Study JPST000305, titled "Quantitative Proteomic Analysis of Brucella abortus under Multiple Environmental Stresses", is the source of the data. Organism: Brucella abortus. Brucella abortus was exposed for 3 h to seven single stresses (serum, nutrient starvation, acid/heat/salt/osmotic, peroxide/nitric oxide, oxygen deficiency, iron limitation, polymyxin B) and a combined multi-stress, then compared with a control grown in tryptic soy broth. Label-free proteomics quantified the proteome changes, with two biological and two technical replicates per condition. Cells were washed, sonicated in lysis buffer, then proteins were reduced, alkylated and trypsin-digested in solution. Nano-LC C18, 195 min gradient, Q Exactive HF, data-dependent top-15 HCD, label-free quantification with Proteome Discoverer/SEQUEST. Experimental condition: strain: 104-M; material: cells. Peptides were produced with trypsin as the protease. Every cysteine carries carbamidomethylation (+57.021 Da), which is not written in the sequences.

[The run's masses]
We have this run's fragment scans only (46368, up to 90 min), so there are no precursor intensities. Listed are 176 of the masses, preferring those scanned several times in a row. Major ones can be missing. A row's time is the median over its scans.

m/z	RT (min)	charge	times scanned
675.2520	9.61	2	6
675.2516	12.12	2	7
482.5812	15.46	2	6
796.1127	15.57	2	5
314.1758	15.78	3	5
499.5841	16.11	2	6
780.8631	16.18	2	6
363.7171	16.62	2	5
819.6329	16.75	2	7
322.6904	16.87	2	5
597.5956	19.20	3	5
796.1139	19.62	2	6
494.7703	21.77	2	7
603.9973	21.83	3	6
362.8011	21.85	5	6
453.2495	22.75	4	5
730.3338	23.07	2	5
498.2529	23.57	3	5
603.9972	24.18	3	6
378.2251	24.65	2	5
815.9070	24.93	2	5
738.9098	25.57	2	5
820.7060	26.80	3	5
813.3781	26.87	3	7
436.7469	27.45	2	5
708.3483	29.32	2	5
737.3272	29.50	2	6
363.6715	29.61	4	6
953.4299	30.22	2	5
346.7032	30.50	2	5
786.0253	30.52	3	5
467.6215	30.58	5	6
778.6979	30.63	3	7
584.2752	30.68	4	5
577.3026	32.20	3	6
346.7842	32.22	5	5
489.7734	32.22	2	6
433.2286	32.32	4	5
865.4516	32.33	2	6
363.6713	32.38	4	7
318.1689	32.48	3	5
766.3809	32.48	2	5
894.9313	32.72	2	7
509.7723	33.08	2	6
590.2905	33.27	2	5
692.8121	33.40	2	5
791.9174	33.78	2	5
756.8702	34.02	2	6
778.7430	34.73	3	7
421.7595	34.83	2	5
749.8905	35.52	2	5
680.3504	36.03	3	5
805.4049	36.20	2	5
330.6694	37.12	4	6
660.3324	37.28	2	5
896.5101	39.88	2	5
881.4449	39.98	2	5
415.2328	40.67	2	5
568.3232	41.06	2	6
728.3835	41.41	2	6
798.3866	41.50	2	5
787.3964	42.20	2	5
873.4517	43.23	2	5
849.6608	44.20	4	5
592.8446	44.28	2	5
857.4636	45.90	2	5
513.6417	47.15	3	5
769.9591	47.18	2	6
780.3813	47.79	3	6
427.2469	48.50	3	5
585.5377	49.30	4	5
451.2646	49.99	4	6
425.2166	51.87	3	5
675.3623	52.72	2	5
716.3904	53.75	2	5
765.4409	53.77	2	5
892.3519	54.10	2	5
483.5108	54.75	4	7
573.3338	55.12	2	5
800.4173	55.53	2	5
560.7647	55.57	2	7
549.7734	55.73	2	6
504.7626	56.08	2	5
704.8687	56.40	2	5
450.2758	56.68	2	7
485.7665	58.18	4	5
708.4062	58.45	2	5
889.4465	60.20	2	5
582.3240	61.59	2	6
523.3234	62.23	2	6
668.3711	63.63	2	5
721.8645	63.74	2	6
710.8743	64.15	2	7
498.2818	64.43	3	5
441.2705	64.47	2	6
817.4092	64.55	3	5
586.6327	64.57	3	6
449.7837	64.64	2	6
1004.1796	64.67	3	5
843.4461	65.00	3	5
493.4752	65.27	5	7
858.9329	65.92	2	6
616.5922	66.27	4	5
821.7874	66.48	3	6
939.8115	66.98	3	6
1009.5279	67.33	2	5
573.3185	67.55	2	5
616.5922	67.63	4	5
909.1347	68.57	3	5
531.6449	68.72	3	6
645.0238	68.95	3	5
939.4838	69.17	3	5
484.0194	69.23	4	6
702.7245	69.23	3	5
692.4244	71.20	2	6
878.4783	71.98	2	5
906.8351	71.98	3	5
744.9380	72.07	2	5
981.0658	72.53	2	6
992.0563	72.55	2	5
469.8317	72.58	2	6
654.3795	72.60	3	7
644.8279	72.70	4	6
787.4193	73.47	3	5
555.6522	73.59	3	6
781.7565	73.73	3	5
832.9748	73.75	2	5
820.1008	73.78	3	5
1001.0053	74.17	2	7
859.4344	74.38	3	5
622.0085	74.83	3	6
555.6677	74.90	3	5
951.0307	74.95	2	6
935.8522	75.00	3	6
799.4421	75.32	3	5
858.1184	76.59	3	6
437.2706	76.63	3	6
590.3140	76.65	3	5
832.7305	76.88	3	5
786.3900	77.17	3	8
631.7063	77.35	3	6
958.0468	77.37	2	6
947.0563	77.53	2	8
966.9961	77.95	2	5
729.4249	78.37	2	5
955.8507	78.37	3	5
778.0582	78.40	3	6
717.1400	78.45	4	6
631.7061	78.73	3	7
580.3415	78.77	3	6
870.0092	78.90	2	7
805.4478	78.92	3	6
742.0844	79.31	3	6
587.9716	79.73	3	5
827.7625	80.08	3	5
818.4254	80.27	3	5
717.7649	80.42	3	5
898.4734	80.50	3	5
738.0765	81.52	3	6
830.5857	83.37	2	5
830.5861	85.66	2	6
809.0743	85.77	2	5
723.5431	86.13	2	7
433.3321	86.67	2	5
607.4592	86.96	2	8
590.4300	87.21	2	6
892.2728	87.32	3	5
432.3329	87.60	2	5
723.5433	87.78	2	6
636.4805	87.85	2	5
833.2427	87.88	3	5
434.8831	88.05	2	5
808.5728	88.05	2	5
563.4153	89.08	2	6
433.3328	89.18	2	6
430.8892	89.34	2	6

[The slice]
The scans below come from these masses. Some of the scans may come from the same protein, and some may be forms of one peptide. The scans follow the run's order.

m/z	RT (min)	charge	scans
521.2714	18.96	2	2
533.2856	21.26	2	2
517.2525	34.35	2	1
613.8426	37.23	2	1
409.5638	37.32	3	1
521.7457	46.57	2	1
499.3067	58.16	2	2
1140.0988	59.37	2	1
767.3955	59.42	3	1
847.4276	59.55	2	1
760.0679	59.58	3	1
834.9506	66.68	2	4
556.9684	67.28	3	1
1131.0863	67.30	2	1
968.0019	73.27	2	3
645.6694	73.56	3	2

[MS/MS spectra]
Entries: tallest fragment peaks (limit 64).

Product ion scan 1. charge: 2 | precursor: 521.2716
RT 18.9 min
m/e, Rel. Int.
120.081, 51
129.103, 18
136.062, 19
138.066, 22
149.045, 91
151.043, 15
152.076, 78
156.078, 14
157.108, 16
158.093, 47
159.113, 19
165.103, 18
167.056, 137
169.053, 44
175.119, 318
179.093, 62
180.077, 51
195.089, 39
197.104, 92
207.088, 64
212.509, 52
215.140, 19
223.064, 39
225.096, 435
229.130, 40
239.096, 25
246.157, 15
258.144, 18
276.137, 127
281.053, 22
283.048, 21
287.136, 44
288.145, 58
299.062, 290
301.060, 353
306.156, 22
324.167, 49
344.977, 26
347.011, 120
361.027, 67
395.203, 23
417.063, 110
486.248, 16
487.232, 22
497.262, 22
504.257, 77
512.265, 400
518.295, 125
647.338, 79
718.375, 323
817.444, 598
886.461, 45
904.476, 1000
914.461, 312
Plausible peptides:
  HSVAETIER (99%)
From: Fluoride-specific ion channel FluC 1 (fluC1, Q57CD7)
Assigned peaks: 904.476 y8, 817.444 y7, 225.096 b2, 512.265 precursor-H2O²⁺, 718.375 y6, 175.119 y1, 518.295 y4, 197.104 a2, 647.338 y5, 207.088 b2-H2O, 324.167 b3, 158.093 y1-NH3, 886.461 y8-H2O, 287.136 y2-NH3, 395.203 b4, 306.156 b3-H2O, 215.140 int(TI), 258.144 int(SVA), 157.108 y1-H2O

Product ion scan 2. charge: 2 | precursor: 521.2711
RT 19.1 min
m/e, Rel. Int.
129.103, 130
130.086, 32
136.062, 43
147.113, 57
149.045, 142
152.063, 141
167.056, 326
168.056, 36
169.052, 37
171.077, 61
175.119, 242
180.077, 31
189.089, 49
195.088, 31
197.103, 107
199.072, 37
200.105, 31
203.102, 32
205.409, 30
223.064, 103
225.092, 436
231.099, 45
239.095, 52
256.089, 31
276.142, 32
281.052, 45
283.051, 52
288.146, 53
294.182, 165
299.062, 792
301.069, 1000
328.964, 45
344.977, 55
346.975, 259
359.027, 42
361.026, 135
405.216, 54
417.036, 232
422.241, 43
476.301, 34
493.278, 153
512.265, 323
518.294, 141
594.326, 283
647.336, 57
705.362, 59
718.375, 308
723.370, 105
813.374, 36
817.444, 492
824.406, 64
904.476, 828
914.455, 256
The same precursor as scan 1 and at about the same time. Shared peaks include that scan's y1, y4, y5, y6, y7 and y8.
Plausible peptides:
  HSVAETIER (99%)
From: Fluoride-specific ion channel FluC 1 (fluC1, Q57CD7)
Assigned peaks: 904.476 y8, 817.444 y7, 512.265 precursor-H2O²⁺, 718.375 y6, 175.119 y1, 518.294 y4, 197.103 a2, 647.336 y5

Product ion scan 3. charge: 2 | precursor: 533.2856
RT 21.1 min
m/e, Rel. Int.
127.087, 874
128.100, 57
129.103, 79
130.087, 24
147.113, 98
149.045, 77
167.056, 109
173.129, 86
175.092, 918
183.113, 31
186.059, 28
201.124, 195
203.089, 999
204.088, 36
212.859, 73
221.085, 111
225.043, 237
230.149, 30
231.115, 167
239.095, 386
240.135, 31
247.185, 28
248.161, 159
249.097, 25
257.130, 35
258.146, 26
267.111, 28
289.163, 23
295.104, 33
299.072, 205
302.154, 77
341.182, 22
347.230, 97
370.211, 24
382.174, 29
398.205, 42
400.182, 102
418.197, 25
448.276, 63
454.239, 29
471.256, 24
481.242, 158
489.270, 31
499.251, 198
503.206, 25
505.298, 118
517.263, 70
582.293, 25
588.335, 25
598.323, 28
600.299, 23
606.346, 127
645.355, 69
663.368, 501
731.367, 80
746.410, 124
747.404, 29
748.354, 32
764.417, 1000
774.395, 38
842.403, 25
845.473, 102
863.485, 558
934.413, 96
Plausible peptides:
  AMVTGTGTVTK (99%)
From: Fluoride-specific ion channel FluC 1 (fluC1, Q57CD7)
Assigned peaks: 764.417 y8, 175.092 a2, 863.485 y9, 663.368 y7, 201.124 int(VT), 231.115 int(MV), 248.161 y2, 606.346 y6, 746.410 y8-H2O, 505.298 y5, 845.473 y9-H2O, 147.113 y1, 347.230 y3, 173.129 int(VT-CO), 129.103 y1-H2O, 302.154 b3, 645.355 y7-H2O, 448.276 y4, 183.113 int(VT-H2O), 240.135 int(VTG-H2O), 230.149 y2-H2O, 258.146 int(VTG), 588.335 y6-H2O, 130.087 y1-NH3

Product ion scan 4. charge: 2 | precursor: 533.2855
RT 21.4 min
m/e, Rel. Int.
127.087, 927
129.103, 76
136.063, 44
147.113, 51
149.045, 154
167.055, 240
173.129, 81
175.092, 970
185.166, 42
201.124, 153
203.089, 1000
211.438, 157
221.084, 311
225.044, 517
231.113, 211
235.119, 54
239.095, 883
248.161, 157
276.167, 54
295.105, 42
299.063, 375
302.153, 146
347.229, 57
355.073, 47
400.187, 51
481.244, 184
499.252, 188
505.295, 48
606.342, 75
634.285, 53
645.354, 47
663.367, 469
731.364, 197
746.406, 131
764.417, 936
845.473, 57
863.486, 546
Same precursor as scan 3 and at about the same time. Recurring here: scan 3's y1, y2, y3, y5, y6, y7, y8 and y9.
Plausible peptides:
  AMVTGTGTVTK (99%)
From: Fluoride-specific ion channel FluC 1 (fluC1, Q57CD7)
Assigned peaks: 175.092 a2, 764.417 y8, 863.486 y9, 663.367 y7, 248.161 y2, 302.153 b3, 746.406 y8-H2O, 129.103 y1-H2O, 606.342 y6, 845.473 y9-H2O, 347.229 y3, 147.113 y1, 505.295 y5, 645.354 y7-H2O

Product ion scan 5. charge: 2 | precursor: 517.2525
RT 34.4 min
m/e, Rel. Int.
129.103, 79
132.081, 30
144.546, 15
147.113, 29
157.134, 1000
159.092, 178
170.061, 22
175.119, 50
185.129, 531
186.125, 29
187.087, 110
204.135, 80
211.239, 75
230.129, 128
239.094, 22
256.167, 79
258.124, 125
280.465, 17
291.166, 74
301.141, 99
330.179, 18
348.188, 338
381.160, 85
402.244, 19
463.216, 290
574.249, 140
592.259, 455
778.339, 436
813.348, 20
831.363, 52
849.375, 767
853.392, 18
Plausible peptides:
  ALAWEDGSGK (99%)
From: Fluoride-specific ion channel FluC 1 (fluC1, Q57CD7)
Assigned peaks: 157.134 a2, 849.375 y8, 185.129 b2, 592.259 y6, 778.339 y7, 348.188 y4, 463.216 y5, 159.092 Imm-W, 574.249 y6-H2O, 230.129 int(AW-CO), 258.124 int(AW), 381.160 y7-NH3²⁺, 204.135 y2, 256.167 b3, 129.103 y1-H2O, 291.166 y3, 831.363 y8-H2O, 186.125 y2-H2O, 147.113 y1, 330.179 y4-H2O

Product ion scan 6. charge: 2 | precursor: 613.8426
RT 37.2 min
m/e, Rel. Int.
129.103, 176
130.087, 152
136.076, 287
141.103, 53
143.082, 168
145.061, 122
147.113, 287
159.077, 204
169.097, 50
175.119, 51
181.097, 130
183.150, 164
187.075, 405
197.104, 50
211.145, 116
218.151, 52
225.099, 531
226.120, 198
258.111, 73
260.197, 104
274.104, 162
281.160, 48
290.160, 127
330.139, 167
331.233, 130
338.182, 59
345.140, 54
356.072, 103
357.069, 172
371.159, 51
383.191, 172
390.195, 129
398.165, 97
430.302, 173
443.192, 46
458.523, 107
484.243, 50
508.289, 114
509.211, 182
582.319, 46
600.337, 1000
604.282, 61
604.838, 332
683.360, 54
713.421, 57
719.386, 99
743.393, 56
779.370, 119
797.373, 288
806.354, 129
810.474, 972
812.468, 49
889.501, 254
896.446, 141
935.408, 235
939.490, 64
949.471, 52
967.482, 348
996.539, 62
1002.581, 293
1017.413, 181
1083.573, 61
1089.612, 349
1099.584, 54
Plausible peptides:
  HSLGLSSDVAIK (99%)
From: Fluoride-specific ion channel FluC 1 (fluC1, Q57CD7)
Assigned peaks: 225.099 b2, 1089.612 y11, 967.482 b10, 604.838 precursor-H2O²⁺, 1002.581 y10, 797.373 b8, 147.113 y1, 889.501 y9, 129.103 y1-H2O, 430.302 y4, 130.087 y1-NH3, 896.446 b9, 331.233 y3, 779.370 b8-H2O, 508.289 b5, 260.197 y2, 719.386 y7, 939.490 a10, 338.182 b3, 949.471 b10-H2O, 484.243 b10²⁺, 197.104 a2
Further peaks fit a co-eluting peptide: AASGEPLPLGDAK, charge 2, m/z 613.33; its peaks: 143.082 b2, 218.151 y2, 390.195 y4, 600.337 y6, 713.421 y7, 810.474 y8, 996.539 y10, 1083.573 y11

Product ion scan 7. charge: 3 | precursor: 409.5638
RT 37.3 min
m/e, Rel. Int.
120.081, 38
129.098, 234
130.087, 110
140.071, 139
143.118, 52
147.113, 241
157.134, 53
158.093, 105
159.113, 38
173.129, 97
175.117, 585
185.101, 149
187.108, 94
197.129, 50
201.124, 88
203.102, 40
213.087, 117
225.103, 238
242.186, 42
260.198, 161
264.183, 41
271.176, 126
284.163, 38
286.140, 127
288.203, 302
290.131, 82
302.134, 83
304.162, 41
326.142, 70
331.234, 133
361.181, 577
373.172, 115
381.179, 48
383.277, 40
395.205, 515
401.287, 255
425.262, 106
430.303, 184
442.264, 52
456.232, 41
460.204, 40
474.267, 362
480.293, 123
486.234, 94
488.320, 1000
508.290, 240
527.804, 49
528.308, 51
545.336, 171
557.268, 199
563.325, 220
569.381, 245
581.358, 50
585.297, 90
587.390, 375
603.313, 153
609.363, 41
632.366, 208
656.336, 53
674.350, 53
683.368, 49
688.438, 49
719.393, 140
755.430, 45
Same neutral mass as scan 6, in a different charge state and at about the same time. Recurring here: that scan's b2, b5, y1, y2, y3, y4 and y7.
Plausible peptides:
  HSLGLSSDVAIK (99%)
From: Fluoride-specific ion channel FluC 1 (fluC1, Q57CD7)
Assigned peaks: 395.205 b4, 147.113 y1, 508.290 b5, 225.103 b2, 632.366 y6, 430.303 y4, 545.336 y5, 260.198 y2, 719.393 y7, 331.234 y3, 286.140 int(DVA), 480.293 a5, 373.172 int(SDVA), 130.087 y1-NH3, 302.134 int(SDV), 528.308 y5-NH3, 242.186 y2-H2O

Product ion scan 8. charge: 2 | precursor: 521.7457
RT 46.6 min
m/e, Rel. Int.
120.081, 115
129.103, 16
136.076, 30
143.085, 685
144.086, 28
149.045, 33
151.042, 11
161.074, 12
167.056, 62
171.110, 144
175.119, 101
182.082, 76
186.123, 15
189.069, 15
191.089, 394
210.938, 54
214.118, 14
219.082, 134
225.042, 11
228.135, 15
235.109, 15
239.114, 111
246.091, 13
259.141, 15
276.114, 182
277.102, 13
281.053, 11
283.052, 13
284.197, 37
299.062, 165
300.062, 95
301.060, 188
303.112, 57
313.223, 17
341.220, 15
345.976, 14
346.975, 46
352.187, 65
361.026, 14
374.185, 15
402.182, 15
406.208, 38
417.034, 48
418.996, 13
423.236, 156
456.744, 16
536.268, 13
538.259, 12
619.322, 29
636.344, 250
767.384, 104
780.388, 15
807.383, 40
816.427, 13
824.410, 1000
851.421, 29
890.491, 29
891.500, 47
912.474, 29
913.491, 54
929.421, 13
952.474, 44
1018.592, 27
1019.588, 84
Plausible peptides:
  SMGMNVFTR (99%)
From: Fluoride-specific ion channel FluC 1 (fluC1, Q57CD7)
Assigned peaks: 824.410 y7, 636.344 y5, 423.236 y3, 219.082 b2, 120.081 Imm-F, 767.384 y6, 175.119 y1, 303.112 int(GMN), 807.383 y7-NH3, 406.208 y3-NH3, 619.322 y5-NH3, 402.182 int(GMNV), 259.141 y2-NH3

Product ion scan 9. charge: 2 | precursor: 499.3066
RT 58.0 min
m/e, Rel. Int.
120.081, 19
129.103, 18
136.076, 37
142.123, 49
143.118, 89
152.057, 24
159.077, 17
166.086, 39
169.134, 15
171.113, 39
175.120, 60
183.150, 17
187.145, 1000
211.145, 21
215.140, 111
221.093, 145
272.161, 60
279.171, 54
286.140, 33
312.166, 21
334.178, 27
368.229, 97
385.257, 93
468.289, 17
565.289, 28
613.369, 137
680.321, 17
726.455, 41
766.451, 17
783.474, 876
Plausible peptides:
  TIGLDLPIR (99%)
From: Fluoride-specific ion channel FluC 1 (fluC1, Q57CD7)
Assigned peaks: 187.145 a2, 783.474 y7, 613.369 y5, 215.140 b2, 368.229 y3-NH3, 385.257 y3, 143.118 int(IG-CO), 175.120 y1, 272.161 b3, 726.455 y6, 171.113 int(IG), 286.140 int(GLD), 211.145 int(LP), 766.451 y7-NH3, 183.150 int(LP-CO)

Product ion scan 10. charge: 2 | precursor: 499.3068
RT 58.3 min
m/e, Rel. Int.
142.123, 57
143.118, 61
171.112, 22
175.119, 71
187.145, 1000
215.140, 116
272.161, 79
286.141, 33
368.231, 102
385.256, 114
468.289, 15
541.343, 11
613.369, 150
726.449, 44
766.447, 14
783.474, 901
Same precursor as scan 9 and at about the same time. The peaks in common include that scan's b2, b3, y1, y3, y5, y6 and y7.
Plausible peptides:
  TIGLDLPIR (99%)
From: Fluoride-specific ion channel FluC 1 (fluC1, Q57CD7)
Assigned peaks: 187.145 a2, 783.474 y7, 613.369 y5, 215.140 b2, 385.256 y3, 368.231 y3-NH3, 272.161 b3, 175.119 y1, 143.118 int(IG-CO), 726.449 y6, 286.141 int(GLD), 171.112 int(IG), 766.447 y7-NH3

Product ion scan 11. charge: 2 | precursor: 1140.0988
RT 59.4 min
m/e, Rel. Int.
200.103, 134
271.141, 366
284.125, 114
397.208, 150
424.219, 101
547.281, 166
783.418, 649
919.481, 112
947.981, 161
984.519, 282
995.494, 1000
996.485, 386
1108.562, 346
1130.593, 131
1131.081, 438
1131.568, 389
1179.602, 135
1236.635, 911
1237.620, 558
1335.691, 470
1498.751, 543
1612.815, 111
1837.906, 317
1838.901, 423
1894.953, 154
Plausible peptides:
  QAALGPELYVGALPDHVEGVSR selected as M+1 (99%)
From: Sugar transporter (BruAb2_0291, Q579F9)
Assigned peaks: 995.494 y9, 1236.635 y12, 783.418 y7, 1498.751 y14, 1335.691 y13, 1131.081 precursor-NH3²⁺, 271.141 b3, 1108.562 y10, 547.281 y5, 947.981 y18²⁺, 1894.953 y18, 397.208 int(LGPE), 1179.602 y11, 200.103 b2, 1130.593 precursor-H2O²⁺, 284.125 int(GPE), 919.481 y17²⁺, 424.219 b5-NH3

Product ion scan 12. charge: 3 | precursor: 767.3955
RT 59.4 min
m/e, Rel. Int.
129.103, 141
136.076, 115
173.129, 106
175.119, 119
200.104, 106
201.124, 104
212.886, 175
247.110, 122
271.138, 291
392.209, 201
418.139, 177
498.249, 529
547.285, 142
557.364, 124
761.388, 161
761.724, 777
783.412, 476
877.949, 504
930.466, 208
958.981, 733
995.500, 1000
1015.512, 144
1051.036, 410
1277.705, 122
Plausible peptides:
  QAALGPELYVGALPDHVEGVSR plus a sodium ion in place of a proton (+21.982 Da), site not determined (40%)
From: Sugar transporter (BruAb2_0291, Q579F9), if the peptide is right
Assigned peaks: 995.500 y9, 761.724 precursor-NH3³⁺, 958.981 y18²⁺, 498.249 y9²⁺, 783.412 y7, 1051.036 y20²⁺, 271.138 b3, 930.466 y17²⁺, 392.209 y7²⁺, 761.388 precursor-H2O³⁺, 1015.512 y19²⁺, 547.285 y5, 175.119 y1, 136.076 Imm-Y, 200.104 b2

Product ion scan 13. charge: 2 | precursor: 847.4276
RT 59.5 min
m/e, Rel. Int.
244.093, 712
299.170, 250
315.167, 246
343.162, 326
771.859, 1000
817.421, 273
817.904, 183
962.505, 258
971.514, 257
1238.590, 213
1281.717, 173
Plausible peptides:
  GGEVIFEKPFLSGEAN (90%)
From: Sugar transporter (BruAb2_0291, Q579F9)
Assigned peaks: 244.093 b3, 343.162 b4, 962.505 y9, 315.167 a4, 1238.590 y11

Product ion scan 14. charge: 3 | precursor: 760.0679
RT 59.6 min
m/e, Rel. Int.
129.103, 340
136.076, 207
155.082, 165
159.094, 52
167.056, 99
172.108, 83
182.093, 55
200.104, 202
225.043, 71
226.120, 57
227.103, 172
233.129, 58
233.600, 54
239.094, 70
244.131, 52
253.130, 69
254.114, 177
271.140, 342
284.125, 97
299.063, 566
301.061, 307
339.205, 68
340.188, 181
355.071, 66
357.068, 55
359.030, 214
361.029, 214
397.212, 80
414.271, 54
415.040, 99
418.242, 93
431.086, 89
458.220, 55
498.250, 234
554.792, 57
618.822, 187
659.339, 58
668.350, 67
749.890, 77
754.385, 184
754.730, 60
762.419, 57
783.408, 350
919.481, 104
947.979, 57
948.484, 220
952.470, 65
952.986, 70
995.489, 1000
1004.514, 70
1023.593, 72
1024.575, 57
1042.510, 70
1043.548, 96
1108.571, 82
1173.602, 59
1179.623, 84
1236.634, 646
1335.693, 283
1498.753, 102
Plausible peptides:
  QAALGPELYVGALPDHVEGVSR (99%)
From: Sugar transporter (BruAb2_0291, Q579F9)
Assigned peaks: 995.489 y9, 1236.634 y12, 783.408 y7, 271.140 b3, 1335.693 y13, 498.250 y9²⁺, 136.076 Imm-Y, 200.104 b2, 618.822 y12²⁺, 754.385 precursor-NH3³⁺, 340.188 int(PEL), 254.114 b3-NH3, 227.103 int(PE), 155.082 int(GP), 919.481 y17²⁺, 1498.753 y14, 284.125 int(GPE), 1043.548 b21-H2O²⁺, 418.242 y4, 1179.623 y11, 172.108 a2, 1108.571 y10, 749.890 y14²⁺, 1004.514 y19²⁺, 253.130 b3-H2O, 339.205 int(ALGP), 668.350 y13²⁺, 659.339 y13-H2O²⁺, 226.120 int(GVS-H2O), 762.419 b8-H2O, 554.792 y10²⁺, 947.979 y18²⁺, 182.093 b2-H2O, 244.131 int(GVS)

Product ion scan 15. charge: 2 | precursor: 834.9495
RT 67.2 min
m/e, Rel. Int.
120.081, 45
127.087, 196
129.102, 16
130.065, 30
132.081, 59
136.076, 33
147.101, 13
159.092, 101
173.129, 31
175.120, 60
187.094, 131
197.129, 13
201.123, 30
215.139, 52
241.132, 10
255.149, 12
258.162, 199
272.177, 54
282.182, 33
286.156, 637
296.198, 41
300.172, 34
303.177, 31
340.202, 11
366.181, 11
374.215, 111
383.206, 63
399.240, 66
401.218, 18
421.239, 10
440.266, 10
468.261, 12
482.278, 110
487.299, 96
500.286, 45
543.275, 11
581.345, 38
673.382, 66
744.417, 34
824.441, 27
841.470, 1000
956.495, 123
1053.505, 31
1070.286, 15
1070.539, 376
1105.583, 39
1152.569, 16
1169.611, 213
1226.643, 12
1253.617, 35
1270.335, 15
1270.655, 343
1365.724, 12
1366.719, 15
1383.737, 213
Plausible peptides:
  VWLTVNDPAWLAQR (99%)
From: Fluoride-specific ion channel FluC 1 (fluC1, Q57CD7)
Assigned peaks: 841.470 y7, 286.156 b2, 1070.539 y9, 1270.655 y11, 1169.611 y10, 1383.737 y12, 258.162 a2, 956.495 y8, 374.215 y3, 482.278 b4-H2O, 159.092 Imm-W, 487.299 y4, 673.382 y5, 399.240 b3, 383.206 int(WLT-H2O), 175.120 y1, 272.177 int(WL-CO), 215.139 int(LT), 500.286 b4, 581.345 b5-H2O, 300.172 int(WL), 744.417 y6, 1053.505 y9-NH3, 173.129 int(TV-CO), 303.177 y2, 201.123 int(TV), 824.441 y7-NH3, 401.218 int(WLT), 1366.719 b12, 197.129 int(LT-H2O), 1365.724 y12-H2O, 468.261 int(PAWL), 421.239 y7²⁺

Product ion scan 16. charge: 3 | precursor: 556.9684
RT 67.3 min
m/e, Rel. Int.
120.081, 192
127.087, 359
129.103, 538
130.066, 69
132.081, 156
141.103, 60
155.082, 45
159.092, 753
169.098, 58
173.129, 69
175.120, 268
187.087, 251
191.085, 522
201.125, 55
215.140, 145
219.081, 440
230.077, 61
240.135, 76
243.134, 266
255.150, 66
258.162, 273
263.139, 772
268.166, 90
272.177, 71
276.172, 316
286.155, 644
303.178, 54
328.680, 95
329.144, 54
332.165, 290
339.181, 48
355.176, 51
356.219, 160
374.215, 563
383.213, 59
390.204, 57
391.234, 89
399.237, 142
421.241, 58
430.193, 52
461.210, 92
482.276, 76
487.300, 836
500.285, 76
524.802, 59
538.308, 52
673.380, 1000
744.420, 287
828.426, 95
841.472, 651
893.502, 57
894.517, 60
Same neutral mass as scan 15, at another charge and at about the same time. Recurring here: that scan's y1, y2, y3, y4, y5, y6, y7 and y7²⁺.
Plausible peptides:
  VWLTVNDPAWLAQR (99%)
From: Fluoride-specific ion channel FluC 1 (fluC1, Q57CD7)
Assigned peaks: 673.380 y5, 487.300 y4, 159.092 Imm-W, 841.472 y7, 286.155 b2, 374.215 y3, 744.420 y6, 258.162 a2, 175.120 y1, 215.140 int(LT), 399.237 b3, 328.680 y5-NH3²⁺, 828.426 b7, 500.285 b4, 482.276 b4-H2O, 173.129 int(TV-CO), 230.077 int(ND), 141.103 int(PA-CO), 169.098 int(PA), 421.241 y7²⁺, 201.125 int(TV), 303.178 y2, 329.144 int(VND), 430.193 int(TVND), 355.176 int(PAW)

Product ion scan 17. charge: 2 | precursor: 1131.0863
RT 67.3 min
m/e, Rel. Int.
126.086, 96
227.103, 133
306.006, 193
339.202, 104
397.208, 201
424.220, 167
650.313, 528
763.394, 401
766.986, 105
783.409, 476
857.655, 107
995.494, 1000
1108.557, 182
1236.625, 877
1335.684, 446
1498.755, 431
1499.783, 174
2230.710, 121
Relative to scan 14, this peptide measures about 17.02 Da lighter. Recurring here: scan 14's y7, y9, y10, y12, y13 and y14.
Plausible peptides:
  (pyro)-QAALGPELYVGALPDHVEGVSR (90%)
From: Sugar transporter (BruAb2_0291, Q579F9)
Assigned peaks: 995.494 y9, 1236.625 y12, 650.313 b7, 783.409 y7, 1335.684 y13, 1498.755 y14, 763.394 b8, 397.208 int(LGPE), 1108.557 y10, 424.220 b5, 227.103 int(PE), 339.202 int(ALGP)

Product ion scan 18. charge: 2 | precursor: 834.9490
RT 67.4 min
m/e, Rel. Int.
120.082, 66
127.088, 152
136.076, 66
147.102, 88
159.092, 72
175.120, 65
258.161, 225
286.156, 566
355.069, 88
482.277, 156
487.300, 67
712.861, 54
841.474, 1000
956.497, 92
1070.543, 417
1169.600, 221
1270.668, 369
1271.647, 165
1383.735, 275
Same neutral mass as scan 16, at another charge and at about the same time. Recurring here: that scan's b2, y1, y4 and y7.
Plausible peptides:
  VWLTVNDPAWLAQR (99%)
From: Fluoride-specific ion channel FluC 1 (fluC1, Q57CD7)
Assigned peaks: 841.474 y7, 286.156 b2, 1070.543 y9, 1270.668 y11, 1383.735 y12, 258.161 a2, 1169.600 y10, 482.277 b4-H2O, 956.497 y8, 159.092 Imm-W, 487.300 y4, 175.120 y1

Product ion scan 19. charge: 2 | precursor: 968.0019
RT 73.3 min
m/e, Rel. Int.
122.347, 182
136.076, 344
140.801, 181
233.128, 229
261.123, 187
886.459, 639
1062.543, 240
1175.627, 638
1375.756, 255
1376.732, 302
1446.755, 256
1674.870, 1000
Plausible peptides:
  YPPMASIIDSGLVTVESR (90%)
From: Fluoride-specific ion channel FluC 1 (fluC1, Q57CD7)
Assigned peaks: 1674.870 y16, 886.459 y17²⁺, 1175.627 y11, 136.076 Imm-Y, 1062.543 y10, 233.128 a2, 261.123 b2

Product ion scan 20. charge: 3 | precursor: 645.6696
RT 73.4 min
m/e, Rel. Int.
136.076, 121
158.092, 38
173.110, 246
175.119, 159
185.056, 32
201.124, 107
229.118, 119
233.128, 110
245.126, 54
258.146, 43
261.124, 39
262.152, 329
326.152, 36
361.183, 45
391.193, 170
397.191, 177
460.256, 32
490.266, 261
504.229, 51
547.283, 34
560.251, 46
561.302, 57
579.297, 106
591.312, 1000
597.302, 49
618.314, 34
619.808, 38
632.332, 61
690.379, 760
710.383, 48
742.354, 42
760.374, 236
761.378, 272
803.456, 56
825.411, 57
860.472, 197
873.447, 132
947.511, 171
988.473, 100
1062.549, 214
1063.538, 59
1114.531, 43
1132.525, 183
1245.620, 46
Plausible peptides:
  YPPMASIIDSGLVTVESR (99%)
From: Fluoride-specific ion channel FluC 1 (fluC1, Q57CD7)
Assigned peaks: 591.312 y5, 690.379 y6, 262.152 y2, 490.266 y4, 760.374 b7, 1062.549 y10, 860.472 y8, 1132.525 b11, 397.191 int(PPMA), 947.511 y9, 391.193 y3, 175.119 y1, 873.447 b8, 136.076 Imm-Y, 229.118 int(ID), 233.128 a2, 201.124 int(SI), 988.473 b9, 803.456 y7, 245.126 y2-NH3, 1245.620 b12, 560.251 b5, 258.146 int(SGL), 1114.531 b11-H2O, 742.354 b7-H2O, 261.124 b2, 158.092 y1-NH3, 326.152 int(PPM)

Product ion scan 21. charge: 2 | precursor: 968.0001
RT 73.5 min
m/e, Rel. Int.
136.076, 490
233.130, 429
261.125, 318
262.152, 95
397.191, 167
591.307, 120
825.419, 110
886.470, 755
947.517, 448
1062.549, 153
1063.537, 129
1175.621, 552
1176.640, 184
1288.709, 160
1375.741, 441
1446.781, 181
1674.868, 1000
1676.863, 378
Same neutral mass as scan 20, at another charge and at about the same time. Recurring here: scan 20's b2, y2, y5, y9 and y10.
Plausible peptides:
  YPPMASIIDSGLVTVESR (99%)
From: Fluoride-specific ion channel FluC 1 (fluC1, Q57CD7)
Assigned peaks: 1674.868 y16, 886.470 y17²⁺, 1175.621 y11, 136.076 Imm-Y, 947.517 y9, 1375.741 y13, 233.130 a2, 261.125 b2, 1446.781 y14, 397.191 int(PPMA), 1288.709 y12, 1062.549 y10, 591.307 y5, 262.152 y2

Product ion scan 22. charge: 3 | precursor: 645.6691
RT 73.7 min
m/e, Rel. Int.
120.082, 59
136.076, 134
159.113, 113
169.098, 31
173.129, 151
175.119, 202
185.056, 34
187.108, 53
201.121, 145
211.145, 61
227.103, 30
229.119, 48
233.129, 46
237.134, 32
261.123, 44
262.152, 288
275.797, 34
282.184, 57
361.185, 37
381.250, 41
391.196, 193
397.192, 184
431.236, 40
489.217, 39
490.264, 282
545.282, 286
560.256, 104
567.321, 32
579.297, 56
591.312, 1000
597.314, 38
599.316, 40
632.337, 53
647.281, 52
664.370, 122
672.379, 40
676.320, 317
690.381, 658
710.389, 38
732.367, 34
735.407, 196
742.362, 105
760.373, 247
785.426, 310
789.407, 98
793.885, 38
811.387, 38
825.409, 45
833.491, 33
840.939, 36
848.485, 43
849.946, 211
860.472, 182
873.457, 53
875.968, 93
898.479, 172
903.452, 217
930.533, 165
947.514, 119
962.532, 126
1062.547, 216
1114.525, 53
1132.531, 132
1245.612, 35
The same neutral mass as scan 21, in a different charge state and at about the same time. Shared peaks include that scan's b2, y2, y5, y9 and y10.
Plausible peptides:
  YPPMASIIDSGLVTVESR (99%)
From: Fluoride-specific ion channel FluC 1 (fluC1, Q57CD7)
Assigned peaks: 591.312 y5, 690.381 y6, 262.152 y2, 490.264 y4, 760.373 b7, 1062.547 y10, 175.119 y1, 391.196 y3, 397.192 int(PPMA), 860.472 y8, 136.076 Imm-Y, 1132.531 b11, 947.514 y9, 742.362 b7-H2O, 560.256 b5, 789.407 y15²⁺, 1114.525 b11-H2O, 873.457 b8, 647.281 b6, 229.119 int(ID), 233.129 a2, 261.123 b2, 672.379 y6-H2O, 489.217 b4, 1245.612 b12

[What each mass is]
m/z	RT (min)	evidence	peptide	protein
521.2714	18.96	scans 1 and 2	HSVAETIER	fluC1
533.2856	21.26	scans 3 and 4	AMVTGTGTVTK	fluC1
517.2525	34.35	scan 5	ALAWEDGSGK	fluC1
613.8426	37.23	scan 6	HSLGLSSDVAIK	fluC1
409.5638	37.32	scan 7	HSLGLSSDVAIK	fluC1
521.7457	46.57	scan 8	SMGMNVFTR	fluC1
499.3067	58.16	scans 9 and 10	TIGLDLPIR	fluC1
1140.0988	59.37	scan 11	QAALGPELYVGALPDHVEGVSR selected as M+1	Sugar transporter (Q579F9)
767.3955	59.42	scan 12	QAALGPELYVGALPDHVEGVSR + a sodium ion in place of a proton (+21.982 Da) (site open) (only a guess)	Sugar transporter (Q579F9), if the peptide is right
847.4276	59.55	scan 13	GGEVIFEKPFLSGEAN	Sugar transporter (Q579F9)
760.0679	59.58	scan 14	QAALGPELYVGALPDHVEGVSR	Sugar transporter (Q579F9)
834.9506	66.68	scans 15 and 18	VWLTVNDPAWLAQR	fluC1
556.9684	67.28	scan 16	VWLTVNDPAWLAQR	fluC1
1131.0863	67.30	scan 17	(pyro)-QAALGPELYVGALPDHVEGVSR	Sugar transporter (Q579F9)
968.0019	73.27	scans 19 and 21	YPPMASIIDSGLVTVESR	fluC1
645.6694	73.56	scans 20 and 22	YPPMASIIDSGLVTVESR	fluC1

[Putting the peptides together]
- Scans 1, 2, 3, 4, 5, 6, 7, 8, 9, 10, 15, 16, 18, 19, 20, 21 and 22: 8 peptides of Fluoride-specific ion channel FluC 1 (fluC1, Q57CD7). These scans cover residues 132-158, 165-173 and 210-265 of its 270 residues.
- Scans 11, 13, 14 and 17: 2 peptides of Sugar transporter (BruAb2_0291, Q579F9). These scans cover residues 214-235 and 239-254 of its 330 residues. Scan 12 may belong here too.